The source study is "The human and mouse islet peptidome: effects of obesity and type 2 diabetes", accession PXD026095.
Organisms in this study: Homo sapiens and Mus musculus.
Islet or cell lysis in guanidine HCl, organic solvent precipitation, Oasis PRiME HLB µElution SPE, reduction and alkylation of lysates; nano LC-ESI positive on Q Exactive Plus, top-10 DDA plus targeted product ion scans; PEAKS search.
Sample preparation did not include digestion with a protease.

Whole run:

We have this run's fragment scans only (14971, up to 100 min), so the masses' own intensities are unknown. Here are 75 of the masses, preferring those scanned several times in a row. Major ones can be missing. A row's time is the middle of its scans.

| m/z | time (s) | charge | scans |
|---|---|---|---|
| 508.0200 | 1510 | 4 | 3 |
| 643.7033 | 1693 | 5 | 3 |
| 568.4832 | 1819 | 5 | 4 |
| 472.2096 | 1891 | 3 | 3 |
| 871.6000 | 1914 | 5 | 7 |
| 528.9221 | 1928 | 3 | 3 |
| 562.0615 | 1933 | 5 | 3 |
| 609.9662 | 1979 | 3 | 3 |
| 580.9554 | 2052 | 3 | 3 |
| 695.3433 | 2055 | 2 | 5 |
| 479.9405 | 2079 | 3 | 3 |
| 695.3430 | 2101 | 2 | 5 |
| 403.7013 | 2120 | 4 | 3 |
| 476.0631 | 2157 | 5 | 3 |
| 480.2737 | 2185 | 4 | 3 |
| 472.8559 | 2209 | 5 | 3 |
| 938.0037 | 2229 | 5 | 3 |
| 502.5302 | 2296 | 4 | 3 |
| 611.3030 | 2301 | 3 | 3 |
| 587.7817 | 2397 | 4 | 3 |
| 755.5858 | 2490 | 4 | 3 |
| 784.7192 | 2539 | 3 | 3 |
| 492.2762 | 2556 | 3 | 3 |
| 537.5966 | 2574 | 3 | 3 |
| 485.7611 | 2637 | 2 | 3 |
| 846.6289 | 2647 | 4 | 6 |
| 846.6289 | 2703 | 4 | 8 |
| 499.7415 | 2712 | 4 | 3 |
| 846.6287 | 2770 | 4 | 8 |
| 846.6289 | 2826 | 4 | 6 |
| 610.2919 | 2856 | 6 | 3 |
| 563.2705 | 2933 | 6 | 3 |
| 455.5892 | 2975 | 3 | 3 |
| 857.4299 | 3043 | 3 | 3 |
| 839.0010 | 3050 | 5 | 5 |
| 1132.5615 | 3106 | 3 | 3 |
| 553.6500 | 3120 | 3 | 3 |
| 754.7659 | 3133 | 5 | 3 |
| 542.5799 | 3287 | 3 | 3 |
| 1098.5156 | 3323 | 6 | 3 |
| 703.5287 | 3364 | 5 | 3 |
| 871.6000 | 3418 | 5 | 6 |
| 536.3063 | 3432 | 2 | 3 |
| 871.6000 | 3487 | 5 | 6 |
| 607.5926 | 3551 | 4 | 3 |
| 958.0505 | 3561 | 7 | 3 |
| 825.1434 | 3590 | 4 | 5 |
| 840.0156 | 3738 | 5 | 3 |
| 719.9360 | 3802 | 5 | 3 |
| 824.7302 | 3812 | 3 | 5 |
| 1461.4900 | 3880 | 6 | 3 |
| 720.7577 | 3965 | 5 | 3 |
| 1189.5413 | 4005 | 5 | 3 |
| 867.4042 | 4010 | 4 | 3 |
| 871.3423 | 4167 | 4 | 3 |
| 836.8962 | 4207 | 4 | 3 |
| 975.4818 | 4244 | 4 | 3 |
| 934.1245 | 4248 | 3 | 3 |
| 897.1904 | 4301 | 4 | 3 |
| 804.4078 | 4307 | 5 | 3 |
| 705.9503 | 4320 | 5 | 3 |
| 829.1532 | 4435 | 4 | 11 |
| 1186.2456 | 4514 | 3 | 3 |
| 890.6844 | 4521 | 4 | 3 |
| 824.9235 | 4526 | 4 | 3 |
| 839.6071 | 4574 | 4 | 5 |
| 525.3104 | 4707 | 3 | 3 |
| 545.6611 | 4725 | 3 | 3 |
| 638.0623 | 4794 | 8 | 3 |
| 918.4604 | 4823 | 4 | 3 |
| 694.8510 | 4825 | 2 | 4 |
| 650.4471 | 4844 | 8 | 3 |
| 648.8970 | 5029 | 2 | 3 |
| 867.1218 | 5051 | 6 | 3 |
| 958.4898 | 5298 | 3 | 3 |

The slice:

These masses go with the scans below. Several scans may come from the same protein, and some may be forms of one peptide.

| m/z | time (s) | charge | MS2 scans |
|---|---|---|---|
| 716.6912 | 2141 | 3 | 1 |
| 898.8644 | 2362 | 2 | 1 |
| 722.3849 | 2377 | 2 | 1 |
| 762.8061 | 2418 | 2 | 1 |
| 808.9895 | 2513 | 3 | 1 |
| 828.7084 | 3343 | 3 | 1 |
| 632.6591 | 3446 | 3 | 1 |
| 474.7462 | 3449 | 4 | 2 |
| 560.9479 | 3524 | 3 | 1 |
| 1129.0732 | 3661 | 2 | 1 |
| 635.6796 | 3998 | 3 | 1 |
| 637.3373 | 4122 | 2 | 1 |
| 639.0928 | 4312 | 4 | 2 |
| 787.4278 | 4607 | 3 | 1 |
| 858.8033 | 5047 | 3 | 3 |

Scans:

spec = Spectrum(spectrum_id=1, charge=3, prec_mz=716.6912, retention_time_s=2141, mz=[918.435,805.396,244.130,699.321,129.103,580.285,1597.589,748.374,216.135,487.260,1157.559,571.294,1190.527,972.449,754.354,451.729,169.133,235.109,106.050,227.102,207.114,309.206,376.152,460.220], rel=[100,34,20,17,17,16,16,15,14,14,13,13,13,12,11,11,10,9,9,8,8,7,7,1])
Proposed peptides:
* VTHQNPAGPVASAPELESKES: 90%
Protein: Neutral amino acid transporter A (SLC1A4, P43007, Homo sapiens)
Peak labels: y8 = 918.44, b8 = 805.40, b5 = 580.29, b7 = 748.37, int SK = 216.14, b12-H2O²⁺ = 571.29, y9-NH3 = 972.45, b9²⁺ = 451.73, y1 = 106.05, int PE = 227.10

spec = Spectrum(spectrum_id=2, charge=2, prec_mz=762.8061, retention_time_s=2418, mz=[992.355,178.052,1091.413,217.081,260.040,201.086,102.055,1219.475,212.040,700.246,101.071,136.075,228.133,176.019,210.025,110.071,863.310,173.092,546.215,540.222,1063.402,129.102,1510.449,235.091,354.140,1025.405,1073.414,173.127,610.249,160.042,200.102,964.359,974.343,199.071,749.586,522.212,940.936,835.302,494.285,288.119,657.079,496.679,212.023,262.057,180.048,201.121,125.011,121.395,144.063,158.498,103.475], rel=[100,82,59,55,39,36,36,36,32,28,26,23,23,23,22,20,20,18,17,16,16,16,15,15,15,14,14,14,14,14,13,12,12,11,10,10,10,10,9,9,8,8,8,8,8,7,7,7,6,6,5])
Proposed peptides:
* ESHWC(+57.02)YEVQAES: 99%
Protein: Carbonic anhydrase 4 (CA4, P22748, Homo sapiens)
Peak labels: b7 = 992.36, b8 = 1091.41, b2 = 217.08, int AE = 201.09, a1 = 102.06, b9 = 1219.48, b5 = 700.25, Imm-Q = 101.07, Imm-Y = 136.08, int VQ = 228.13, Imm-H = 110.07, b6 = 863.31, int AE-CO = 173.09, b8²⁺ = 546.22, b4 = 540.22, y2 = 235.09, b3 = 354.14, b8-H2O = 1073.41, b9²⁺ = 610.25, int QA = 200.10, a7 = 964.36, b7-H2O = 974.34, b2-H2O = 199.07, b4-H2O = 522.21, y3-H2O = 288.12, b7²⁺ = 496.68

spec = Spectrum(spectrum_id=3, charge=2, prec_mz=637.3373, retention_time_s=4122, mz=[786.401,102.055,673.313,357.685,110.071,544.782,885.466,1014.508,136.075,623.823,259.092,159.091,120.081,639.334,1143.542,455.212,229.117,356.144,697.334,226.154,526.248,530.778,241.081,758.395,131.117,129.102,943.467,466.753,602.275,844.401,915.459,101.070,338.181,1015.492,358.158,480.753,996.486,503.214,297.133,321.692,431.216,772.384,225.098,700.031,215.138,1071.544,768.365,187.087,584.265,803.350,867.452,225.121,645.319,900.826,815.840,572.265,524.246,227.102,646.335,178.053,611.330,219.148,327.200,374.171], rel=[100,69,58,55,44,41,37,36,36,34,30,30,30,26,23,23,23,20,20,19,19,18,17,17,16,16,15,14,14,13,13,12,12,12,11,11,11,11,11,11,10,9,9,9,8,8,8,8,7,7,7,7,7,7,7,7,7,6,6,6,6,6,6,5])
Proposed peptides:
* FPEEVAIVEEL-(-0.98): 95%
Protein: Pro-glucagon (GCG, P01275, Homo sapiens)
Peak labels: b7 = 786.40, Imm-E = 102.06, b6 = 673.31, b8 = 885.47, b9 = 1014.51, Imm-F = 120.08, int PEEVAI = 639.33, b10 = 1143.54, int PEEV = 455.21, int PEE = 356.14, int PEEVA = 526.25, y1 = 131.12, b5 = 602.28, int EEV = 358.16, b9-H2O = 996.49, b4 = 503.21, b5-H2O = 584.27, b8-H2O = 867.45, a6 = 645.32, b3 = 374.17

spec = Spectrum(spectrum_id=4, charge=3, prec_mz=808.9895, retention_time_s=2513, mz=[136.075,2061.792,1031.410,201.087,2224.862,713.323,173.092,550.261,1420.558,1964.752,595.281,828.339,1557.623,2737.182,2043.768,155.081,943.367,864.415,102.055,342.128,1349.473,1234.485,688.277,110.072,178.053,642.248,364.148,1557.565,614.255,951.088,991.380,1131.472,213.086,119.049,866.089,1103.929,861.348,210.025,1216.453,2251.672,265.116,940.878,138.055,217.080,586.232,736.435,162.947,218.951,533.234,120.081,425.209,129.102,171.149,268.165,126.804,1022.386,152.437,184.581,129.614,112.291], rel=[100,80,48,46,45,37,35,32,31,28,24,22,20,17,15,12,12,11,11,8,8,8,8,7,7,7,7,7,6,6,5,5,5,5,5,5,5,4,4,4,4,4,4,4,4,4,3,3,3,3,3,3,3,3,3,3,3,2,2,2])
Proposed peptides:
* AEYPDEYHGEYQDDYPRDY: 99%
Protein: Calponin-3 (CNN3, Q15417, Homo sapiens)
Peak labels: Imm-Y = 136.08, y16 = 2061.79, y16²⁺ = 1031.41, b2 = 201.09, y17 = 2224.86, y5 = 713.32, a2 = 173.09, y4 = 550.26, y11 = 1420.56, y15 = 1964.75, y6 = 828.34, y12 = 1557.62, y16-H2O = 2043.77, y7 = 943.37, Imm-E = 102.06, int PDE = 342.13, y9 = 1234.49, Imm-H = 110.07, int PDEYH = 642.25, b3 = 364.15, int PD = 213.09, y17-H2O²⁺ = 1103.93, y4-NH3 = 533.23, y16-H2O²⁺ = 1022.39

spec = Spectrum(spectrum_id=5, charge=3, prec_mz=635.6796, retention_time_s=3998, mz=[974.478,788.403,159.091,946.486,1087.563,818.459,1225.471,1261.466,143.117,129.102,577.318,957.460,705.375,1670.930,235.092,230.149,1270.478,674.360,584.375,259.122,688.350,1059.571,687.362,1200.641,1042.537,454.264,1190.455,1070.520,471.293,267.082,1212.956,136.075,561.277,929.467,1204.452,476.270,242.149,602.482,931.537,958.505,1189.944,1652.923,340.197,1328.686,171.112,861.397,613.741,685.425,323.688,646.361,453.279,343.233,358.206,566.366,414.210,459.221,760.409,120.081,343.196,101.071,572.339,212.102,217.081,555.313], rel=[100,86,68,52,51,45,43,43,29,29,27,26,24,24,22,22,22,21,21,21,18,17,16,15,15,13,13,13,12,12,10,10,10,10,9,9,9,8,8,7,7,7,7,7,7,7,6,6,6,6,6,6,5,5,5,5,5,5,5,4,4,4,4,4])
Proposed peptides:
* AARDFINWLIQTKITD: 99%
Protein: Pro-glucagon (GCG, P01275, Homo sapiens)
Peak labels: b8 = 974.48, b7 = 788.40, Imm-W = 159.09, a8 = 946.49, b9 = 1087.56, y7 = 818.46, y5 = 577.32, b8-NH3 = 957.46, y6 = 705.38, b14 = 1670.93, y2 = 235.09, int TK = 230.15, b6 = 674.36, y6-NH3 = 688.35, a9 = 1059.57, y6-H2O = 687.36, b10 = 1200.64, int IQTK = 471.29, b5 = 561.28, y4 = 476.27, int IQ = 242.15, y8 = 931.54, b14-H2O = 1652.92, int QTK-H2O = 340.20, a6 = 646.36, int TKI = 343.23, int QTK = 358.21, b4 = 414.21, a7 = 760.41, Imm-F = 120.08, int IQT = 343.20, Imm-Q = 101.07, y2-H2O = 217.08

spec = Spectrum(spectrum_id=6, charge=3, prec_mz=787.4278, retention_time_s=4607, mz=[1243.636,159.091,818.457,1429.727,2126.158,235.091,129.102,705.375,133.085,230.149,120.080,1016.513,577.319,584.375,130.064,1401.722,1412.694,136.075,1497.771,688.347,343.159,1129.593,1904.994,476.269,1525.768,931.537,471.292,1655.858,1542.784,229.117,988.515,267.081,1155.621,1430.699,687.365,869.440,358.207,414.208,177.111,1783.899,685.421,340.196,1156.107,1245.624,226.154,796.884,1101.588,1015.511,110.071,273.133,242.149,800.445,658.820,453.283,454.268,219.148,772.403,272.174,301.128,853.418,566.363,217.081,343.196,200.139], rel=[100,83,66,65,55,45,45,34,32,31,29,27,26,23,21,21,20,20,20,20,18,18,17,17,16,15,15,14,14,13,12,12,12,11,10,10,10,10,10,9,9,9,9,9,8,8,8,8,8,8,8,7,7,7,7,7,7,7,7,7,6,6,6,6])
Compared with scan 5, the neutral mass is about 455.24 Da heavier. The peaks in common include that scan's y2, y4, y5, y6, y7 and y8. Moved by the same mass: scan 5's b4 to 869.44 (b8 here), b5 to 1016.51 (b9 here), b6 to 1129.59 (b10 here), b7 to 1243.64 (b11 here), b8 to 1429.73 (b12 here).
Proposed peptides:
* LDNLAARDFINWLIQTKITD: 99%
Protein: Pro-glucagon (GCG, P01275, Homo sapiens)
Peak labels: b11 = 1243.64, Imm-W = 159.09, y7 = 818.46, b12 = 1429.73, b18 = 2126.16, y2 = 235.09, y6 = 705.38, int TK = 230.15, Imm-F = 120.08, b9 = 1016.51, y5 = 577.32, a12 = 1401.72, b12-NH3 = 1412.69, y6-NH3 = 688.35, b3 = 343.16, b10 = 1129.59, y16 = 1904.99, y4 = 476.27, b13-NH3 = 1525.77, y8 = 931.54, int IQTK = 471.29, b14 = 1655.86, b13 = 1542.78, b2 = 229.12, a9 = 988.52, y6-H2O = 687.37, b8 = 869.44, int QTK = 358.21, int INW = 414.21, int QTK-H2O = 340.20, int NW-CO = 273.13, int IQ = 242.15, y7-H2O = 800.45, int NW = 301.13, y2-H2O = 217.08, int IQT = 343.20

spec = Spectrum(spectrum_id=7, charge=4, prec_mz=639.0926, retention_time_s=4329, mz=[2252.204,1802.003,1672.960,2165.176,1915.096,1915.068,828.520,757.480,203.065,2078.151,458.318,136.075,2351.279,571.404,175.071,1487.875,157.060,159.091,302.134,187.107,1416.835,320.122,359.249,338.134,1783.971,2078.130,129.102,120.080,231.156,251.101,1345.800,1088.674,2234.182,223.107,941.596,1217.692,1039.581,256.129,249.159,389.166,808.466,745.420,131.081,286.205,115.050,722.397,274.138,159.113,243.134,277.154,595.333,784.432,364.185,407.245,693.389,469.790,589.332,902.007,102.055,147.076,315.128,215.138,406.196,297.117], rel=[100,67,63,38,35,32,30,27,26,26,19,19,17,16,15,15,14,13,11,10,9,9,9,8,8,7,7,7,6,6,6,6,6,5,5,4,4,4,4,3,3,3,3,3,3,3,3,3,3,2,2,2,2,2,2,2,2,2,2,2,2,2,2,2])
Proposed peptides:
* SDVSSYLEGQAAKEFIAWLVKGR-(-0.98): 99%
Protein: Pro-glucagon (GCG, P01275, Homo sapiens)
Peak labels: y20 = 2252.20, y16 = 1802.00, y15 = 1672.96, y19 = 2165.18, y17 = 1915.10, y7 = 828.52, y6 = 757.48, b2 = 203.07, y18 = 2078.15, y4 = 458.32, Imm-Y = 136.08, y21 = 2351.28, y5 = 571.40, a2 = 175.07, y13 = 1487.88, Imm-W = 159.09, b3 = 302.13, int VS = 187.11, y12 = 1416.84, int SSY-H2O = 320.12, y3 = 359.25, int SSY = 338.13, y16-H2O = 1783.97, Imm-F = 120.08, y2 = 231.16, int SY = 251.10, y11 = 1345.80, y9 = 1088.67, y20-H2O = 2234.18, int SY-CO = 223.11, y8 = 941.60, y18²⁺ = 1039.58, int YL-CO = 249.16, b4 = 389.17, y14²⁺ = 808.47, y5²⁺ = 286.21, y19³⁺ = 722.40, a3 = 274.14, int VS-CO = 159.11, int LE = 243.13, int YL = 277.15, y21³⁺ = 784.43, int SYL = 364.19, y18³⁺ = 693.39, Imm-E = 102.06, int EGQ = 315.13, int LE-CO = 215.14, int YLE = 406.20, int EGQ-H2O = 297.12

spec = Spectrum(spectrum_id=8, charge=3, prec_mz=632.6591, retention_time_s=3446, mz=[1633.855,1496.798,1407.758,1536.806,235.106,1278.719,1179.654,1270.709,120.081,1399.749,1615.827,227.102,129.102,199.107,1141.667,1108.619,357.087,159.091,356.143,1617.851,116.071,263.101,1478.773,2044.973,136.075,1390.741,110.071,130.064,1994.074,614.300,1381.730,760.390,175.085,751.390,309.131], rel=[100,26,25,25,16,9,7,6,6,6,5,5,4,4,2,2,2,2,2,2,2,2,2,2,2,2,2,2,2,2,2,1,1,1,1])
Proposed peptides:
* DFPEEVAIVEELGRRH: 90%
Protein: Pro-glucagon (GCG, P01275, Homo sapiens)
Peak labels: y14 = 1633.86, y12 = 1407.76, y13 = 1536.81, a2 = 235.11, y11 = 1278.72, y10 = 1179.65, Imm-F = 120.08, int PE = 227.10, int PE-CO = 199.11, y9 = 1108.62, int PEE = 356.14, b2 = 263.10, y12-NH3 = 1390.74, Imm-H = 110.07, y13-NH3²⁺ = 760.39

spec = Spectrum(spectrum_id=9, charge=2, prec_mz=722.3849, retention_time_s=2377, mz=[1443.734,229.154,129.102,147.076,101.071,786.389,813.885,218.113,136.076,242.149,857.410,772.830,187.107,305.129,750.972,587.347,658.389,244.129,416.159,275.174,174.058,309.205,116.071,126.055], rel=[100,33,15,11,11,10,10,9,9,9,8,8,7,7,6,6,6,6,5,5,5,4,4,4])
Proposed peptides:
* (+42.01)-MNQEKLAKLQAQ: 99%
Protein: Transcription factor BTF3 (BTF3, P20290, Homo sapiens) (or a close relative)
Peak labels: y1 = 147.08, Imm-Q = 101.07, b6 = 786.39, y2 = 218.11, b7 = 857.41, y5 = 587.35, y6 = 658.39, b3 = 416.16, b1 = 174.06

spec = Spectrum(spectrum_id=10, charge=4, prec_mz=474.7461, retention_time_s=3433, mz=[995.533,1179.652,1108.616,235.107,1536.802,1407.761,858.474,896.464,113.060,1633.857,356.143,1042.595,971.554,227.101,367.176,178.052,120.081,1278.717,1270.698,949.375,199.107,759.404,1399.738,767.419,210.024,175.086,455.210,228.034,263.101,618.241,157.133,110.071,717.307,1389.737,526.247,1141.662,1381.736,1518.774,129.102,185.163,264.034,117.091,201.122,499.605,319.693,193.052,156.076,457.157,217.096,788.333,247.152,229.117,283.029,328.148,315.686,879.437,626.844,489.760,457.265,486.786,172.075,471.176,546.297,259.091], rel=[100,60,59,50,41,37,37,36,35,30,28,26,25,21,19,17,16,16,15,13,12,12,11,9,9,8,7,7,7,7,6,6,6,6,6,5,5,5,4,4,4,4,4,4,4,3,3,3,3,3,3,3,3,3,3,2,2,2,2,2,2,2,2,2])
The same neutral mass as scan 8, in a different charge state and at about the same time. The peaks in common include that scan's b2, y9, y10, y11, y12, y13 and y14.
Proposed peptides:
* DFPEEVAIVEELGRRH: 99%
Protein: Pro-glucagon (GCG, P01275, Homo sapiens)
Peak labels: y8 = 995.53, y10 = 1179.65, y9 = 1108.62, a2 = 235.11, y13 = 1536.80, y12 = 1407.76, y7 = 896.46, y14 = 1633.86, int PEE = 356.14, int PE = 227.10, Imm-F = 120.08, y11 = 1278.72, int PE-CO = 199.11, y6 = 767.42, int PEEV = 455.21, b2 = 263.10, b5 = 618.24, Imm-H = 110.07, b6 = 717.31, int PEEVA = 526.25, int EV-CO = 201.12, y5²⁺ = 319.69, y1 = 156.08, int EV = 229.12, y7-NH3 = 879.44, y8-NH3²⁺ = 489.76, y9-NH3²⁺ = 546.30, int EE = 259.09

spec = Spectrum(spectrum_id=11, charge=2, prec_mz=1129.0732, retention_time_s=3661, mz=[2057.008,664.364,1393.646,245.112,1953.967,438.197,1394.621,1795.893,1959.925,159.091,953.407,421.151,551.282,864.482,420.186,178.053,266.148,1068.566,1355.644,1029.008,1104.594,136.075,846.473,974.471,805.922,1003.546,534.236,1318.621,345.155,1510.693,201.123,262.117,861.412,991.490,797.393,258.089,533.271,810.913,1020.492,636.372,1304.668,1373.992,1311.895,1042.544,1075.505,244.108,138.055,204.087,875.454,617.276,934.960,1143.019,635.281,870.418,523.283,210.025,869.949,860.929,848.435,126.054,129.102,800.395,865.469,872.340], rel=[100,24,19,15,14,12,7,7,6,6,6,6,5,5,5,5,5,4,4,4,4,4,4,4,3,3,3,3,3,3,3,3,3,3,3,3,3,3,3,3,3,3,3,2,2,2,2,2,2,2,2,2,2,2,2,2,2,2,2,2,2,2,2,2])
Proposed peptides:
* SLPPAGDILPNKTPC(+57.02)YITGWG: 90%
Protein: Chymotrypsin-like elastase family member 3A (CELA3A, P09093, Homo sapiens)
Peak labels: y19 = 2057.01, y12 = 1393.65, int PPAGD = 438.20, y18 = 1959.93, Imm-W = 159.09, y8 = 953.41, int PC(+57.02)Y = 421.15, int PPAGDI = 551.28, b9 = 864.48, y4 = 420.19, int PPA = 266.15, y19²⁺ = 1029.01, Imm-Y = 136.08, b9-H2O = 846.47, int PC(+57.02)YI = 534.24, int TGW = 345.16, b2 = 201.12, y2 = 262.12, int PC(+57.02) = 258.09, y5 = 533.27, y19-NH3²⁺ = 1020.49, y2-H2O = 244.11, int PC(+57.02)YIT = 635.28, b6 = 523.28

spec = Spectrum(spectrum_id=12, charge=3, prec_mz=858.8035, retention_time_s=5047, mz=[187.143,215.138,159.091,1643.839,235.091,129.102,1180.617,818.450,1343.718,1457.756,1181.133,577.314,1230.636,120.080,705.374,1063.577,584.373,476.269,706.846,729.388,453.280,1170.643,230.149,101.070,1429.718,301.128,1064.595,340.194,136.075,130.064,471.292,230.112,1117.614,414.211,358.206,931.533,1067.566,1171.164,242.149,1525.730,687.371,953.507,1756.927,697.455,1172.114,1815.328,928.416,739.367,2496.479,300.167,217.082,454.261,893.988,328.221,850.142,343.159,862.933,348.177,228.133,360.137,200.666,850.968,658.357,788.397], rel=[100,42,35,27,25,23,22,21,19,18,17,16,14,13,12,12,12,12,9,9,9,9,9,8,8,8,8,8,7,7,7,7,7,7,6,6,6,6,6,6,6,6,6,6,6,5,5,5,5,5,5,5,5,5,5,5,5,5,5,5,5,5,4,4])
Against scan 6, the neutral mass is about 214.13 Da heavier. Shared peaks include scan 6's y2, y4, y5, y6, y7 and y8. Moved by the same mass: scan 6's b9 to 1230.64 (b11 here), b10 to 1343.72 (b12 here), b11 to 1457.76 (b13 here), b12 to 1643.84 (b14 here), b13 to 1756.93 (b15 here).
Proposed peptides:
* TILDNLAARDFINWLIQTKITD: 99%
Protein: Pro-glucagon (GCG, P01275, Homo sapiens)
Peak labels: a2 = 187.14, b2 = 215.14, Imm-W = 159.09, b14 = 1643.84, y2 = 235.09, y20²⁺ = 1180.62, y7 = 818.45, b12 = 1343.72, b13 = 1457.76, y5 = 577.31, b11 = 1230.64, Imm-F = 120.08, y6 = 705.37, y4 = 476.27, b13²⁺ = 729.39, b20²⁺ = 1170.64, int TK = 230.15, Imm-Q = 101.07, int NW = 301.13, int QTK-H2O = 340.19, int IQTK = 471.29, int QT = 230.11, y9 = 1117.61, int INW = 414.21, int QTK = 358.21, y8 = 931.53, int IQ = 242.15, y6-H2O = 687.37, b15 = 1756.93, y20-NH3²⁺ = 1172.11, int WL = 300.17, y2-H2O = 217.08, b3 = 328.22, int LDN = 343.16, y3 = 348.18, int NL = 228.13

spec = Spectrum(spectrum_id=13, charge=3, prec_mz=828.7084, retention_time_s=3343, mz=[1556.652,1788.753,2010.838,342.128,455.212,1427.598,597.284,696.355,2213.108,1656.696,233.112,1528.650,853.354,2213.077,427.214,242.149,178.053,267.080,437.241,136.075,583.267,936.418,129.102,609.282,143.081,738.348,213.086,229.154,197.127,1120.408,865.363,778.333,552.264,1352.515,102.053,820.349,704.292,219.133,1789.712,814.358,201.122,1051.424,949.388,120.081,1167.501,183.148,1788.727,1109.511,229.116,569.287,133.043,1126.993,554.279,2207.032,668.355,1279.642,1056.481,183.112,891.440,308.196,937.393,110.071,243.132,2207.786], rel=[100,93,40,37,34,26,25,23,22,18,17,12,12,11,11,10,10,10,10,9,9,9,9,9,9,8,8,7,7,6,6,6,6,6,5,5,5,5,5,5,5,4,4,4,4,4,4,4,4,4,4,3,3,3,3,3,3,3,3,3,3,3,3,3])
Proposed peptides:
* AAVPDEIPPLEGDEDASRMEEVD: 90%
Protein: Heat shock protein HSP 90-beta (HSP90AB1, P08238, Homo sapiens)
Peak labels: y16 = 1788.75, int PDE = 342.13, int PDEI = 455.21, b7 = 696.36, y2 = 233.11, b3 = 242.15, b6 = 583.27, y8 = 936.42, int PPLEGD = 609.28, b2 = 143.08, y7 = 865.36, y6 = 778.33, int PDEIP = 552.26, y12 = 1352.52, Imm-E = 102.05, y9 = 1051.42, b22-NH3²⁺ = 1167.50, a7 = 668.36, int IPP = 308.20

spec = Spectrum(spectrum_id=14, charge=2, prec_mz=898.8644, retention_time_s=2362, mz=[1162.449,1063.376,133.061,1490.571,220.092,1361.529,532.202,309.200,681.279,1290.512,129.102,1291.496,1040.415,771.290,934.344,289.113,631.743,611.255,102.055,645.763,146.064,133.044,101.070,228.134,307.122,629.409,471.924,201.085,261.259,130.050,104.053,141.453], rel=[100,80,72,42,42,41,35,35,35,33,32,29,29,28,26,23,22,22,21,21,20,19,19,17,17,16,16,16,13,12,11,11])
Proposed peptides:
* AESHWC(+57.02)YEVQAESSN: 99%
Protein: Carbonic anhydrase 4 (CA4, P22748, Homo sapiens)
Peak labels: b9 = 1162.45, b8 = 1063.38, y1 = 133.06, b12 = 1490.57, y2 = 220.09, b11 = 1361.53, b8²⁺ = 532.20, b11²⁺ = 681.28, b10 = 1290.51, b6 = 771.29, b7 = 934.34, y3-H2O = 289.11, b5 = 611.26, Imm-E = 102.06, b10²⁺ = 645.76, Imm-C(cam) = 133.04, Imm-Q = 101.07, int VQ = 228.13, y3 = 307.12, b2 = 201.09

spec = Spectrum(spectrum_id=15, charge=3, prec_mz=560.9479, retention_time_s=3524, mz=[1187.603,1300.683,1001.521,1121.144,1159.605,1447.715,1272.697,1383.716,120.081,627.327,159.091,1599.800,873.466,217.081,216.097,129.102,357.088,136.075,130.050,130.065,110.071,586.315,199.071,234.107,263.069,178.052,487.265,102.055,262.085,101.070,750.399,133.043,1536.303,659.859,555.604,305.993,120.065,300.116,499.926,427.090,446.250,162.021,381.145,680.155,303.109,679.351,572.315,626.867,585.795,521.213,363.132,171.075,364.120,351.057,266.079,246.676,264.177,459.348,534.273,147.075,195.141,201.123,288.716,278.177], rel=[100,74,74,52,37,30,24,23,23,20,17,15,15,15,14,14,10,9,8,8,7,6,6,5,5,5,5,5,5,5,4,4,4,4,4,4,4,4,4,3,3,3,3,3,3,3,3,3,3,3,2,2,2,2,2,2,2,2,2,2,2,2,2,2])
Proposed peptides:
* RRAQDFVQWLM(+15.99)NT: 99%
Protein: Pro-glucagon (GCG, P01275, Homo sapiens)
Peak labels: b9 = 1187.60, b10 = 1300.68, b8 = 1001.52, a9 = 1159.61, b11 = 1447.72, a10 = 1272.70, b11-CH4SO = 1383.72, Imm-F = 120.08, b5 = 627.33, Imm-W = 159.09, b7 = 873.47, y2-NH3 = 217.08, y2-H2O = 216.10, y2 = 234.11, y1-H2O = 102.06, int M(+15.99)N = 262.09, Imm-Q = 101.07, y1 = 120.07, y3 = 381.15, b9-NH3²⁺ = 585.80, y3-H2O = 363.13, y3-NH3 = 364.12

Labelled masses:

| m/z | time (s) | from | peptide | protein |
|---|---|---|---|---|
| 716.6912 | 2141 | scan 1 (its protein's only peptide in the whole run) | VTHQNPAGPVASAPELESKES | SLC1A4 (rests on one peptide) |
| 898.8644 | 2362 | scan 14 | AESHWC(+57.02)YEVQAESSN | CA4 |
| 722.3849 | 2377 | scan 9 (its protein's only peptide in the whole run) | (+42.01)-MNQEKLAKLQAQ | BTF3 (or a close relative) (rests on one peptide) |
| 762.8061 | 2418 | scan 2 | ESHWC(+57.02)YEVQAES | CA4 |
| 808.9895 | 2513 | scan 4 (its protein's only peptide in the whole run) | AEYPDEYHGEYQDDYPRDY | CNN3 (rests on one peptide) |
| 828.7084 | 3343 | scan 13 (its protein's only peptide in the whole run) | AAVPDEIPPLEGDEDASRMEEVD | HSP90AB1 (rests on one peptide) |
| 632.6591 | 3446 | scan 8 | DFPEEVAIVEELGRRH | GCG |
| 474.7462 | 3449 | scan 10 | DFPEEVAIVEELGRRH | GCG |
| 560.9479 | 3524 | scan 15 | RRAQDFVQWLM(+15.99)NT | GCG |
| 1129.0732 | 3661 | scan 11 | SLPPAGDILPNKTPC(+57.02)YITGWG | CELA3A |
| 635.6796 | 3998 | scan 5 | AARDFINWLIQTKITD | GCG |
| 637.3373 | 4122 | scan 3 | FPEEVAIVEEL-(-0.98) | GCG |
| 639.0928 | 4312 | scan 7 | SDVSSYLEGQAAKEFIAWLVKGR-(-0.98) | GCG |
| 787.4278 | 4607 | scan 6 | LDNLAARDFINWLIQTKITD | GCG |
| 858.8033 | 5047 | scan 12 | TILDNLAARDFINWLIQTKITD | GCG |

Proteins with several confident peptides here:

- Scans 2 and 14: 2 peptides of Carbonic anhydrase 4 (CA4, P22748, Homo sapiens). These scans cover residues 19-33 of its 312 residues.
- Scans 3, 5, 6, 7, 8, 10, 12 and 15: 7 peptides of Pro-glucagon (GCG, P01275, Homo sapiens). These scans cover residues 69-81, 105-127, 131-146 and 157-178 of its 180 residues.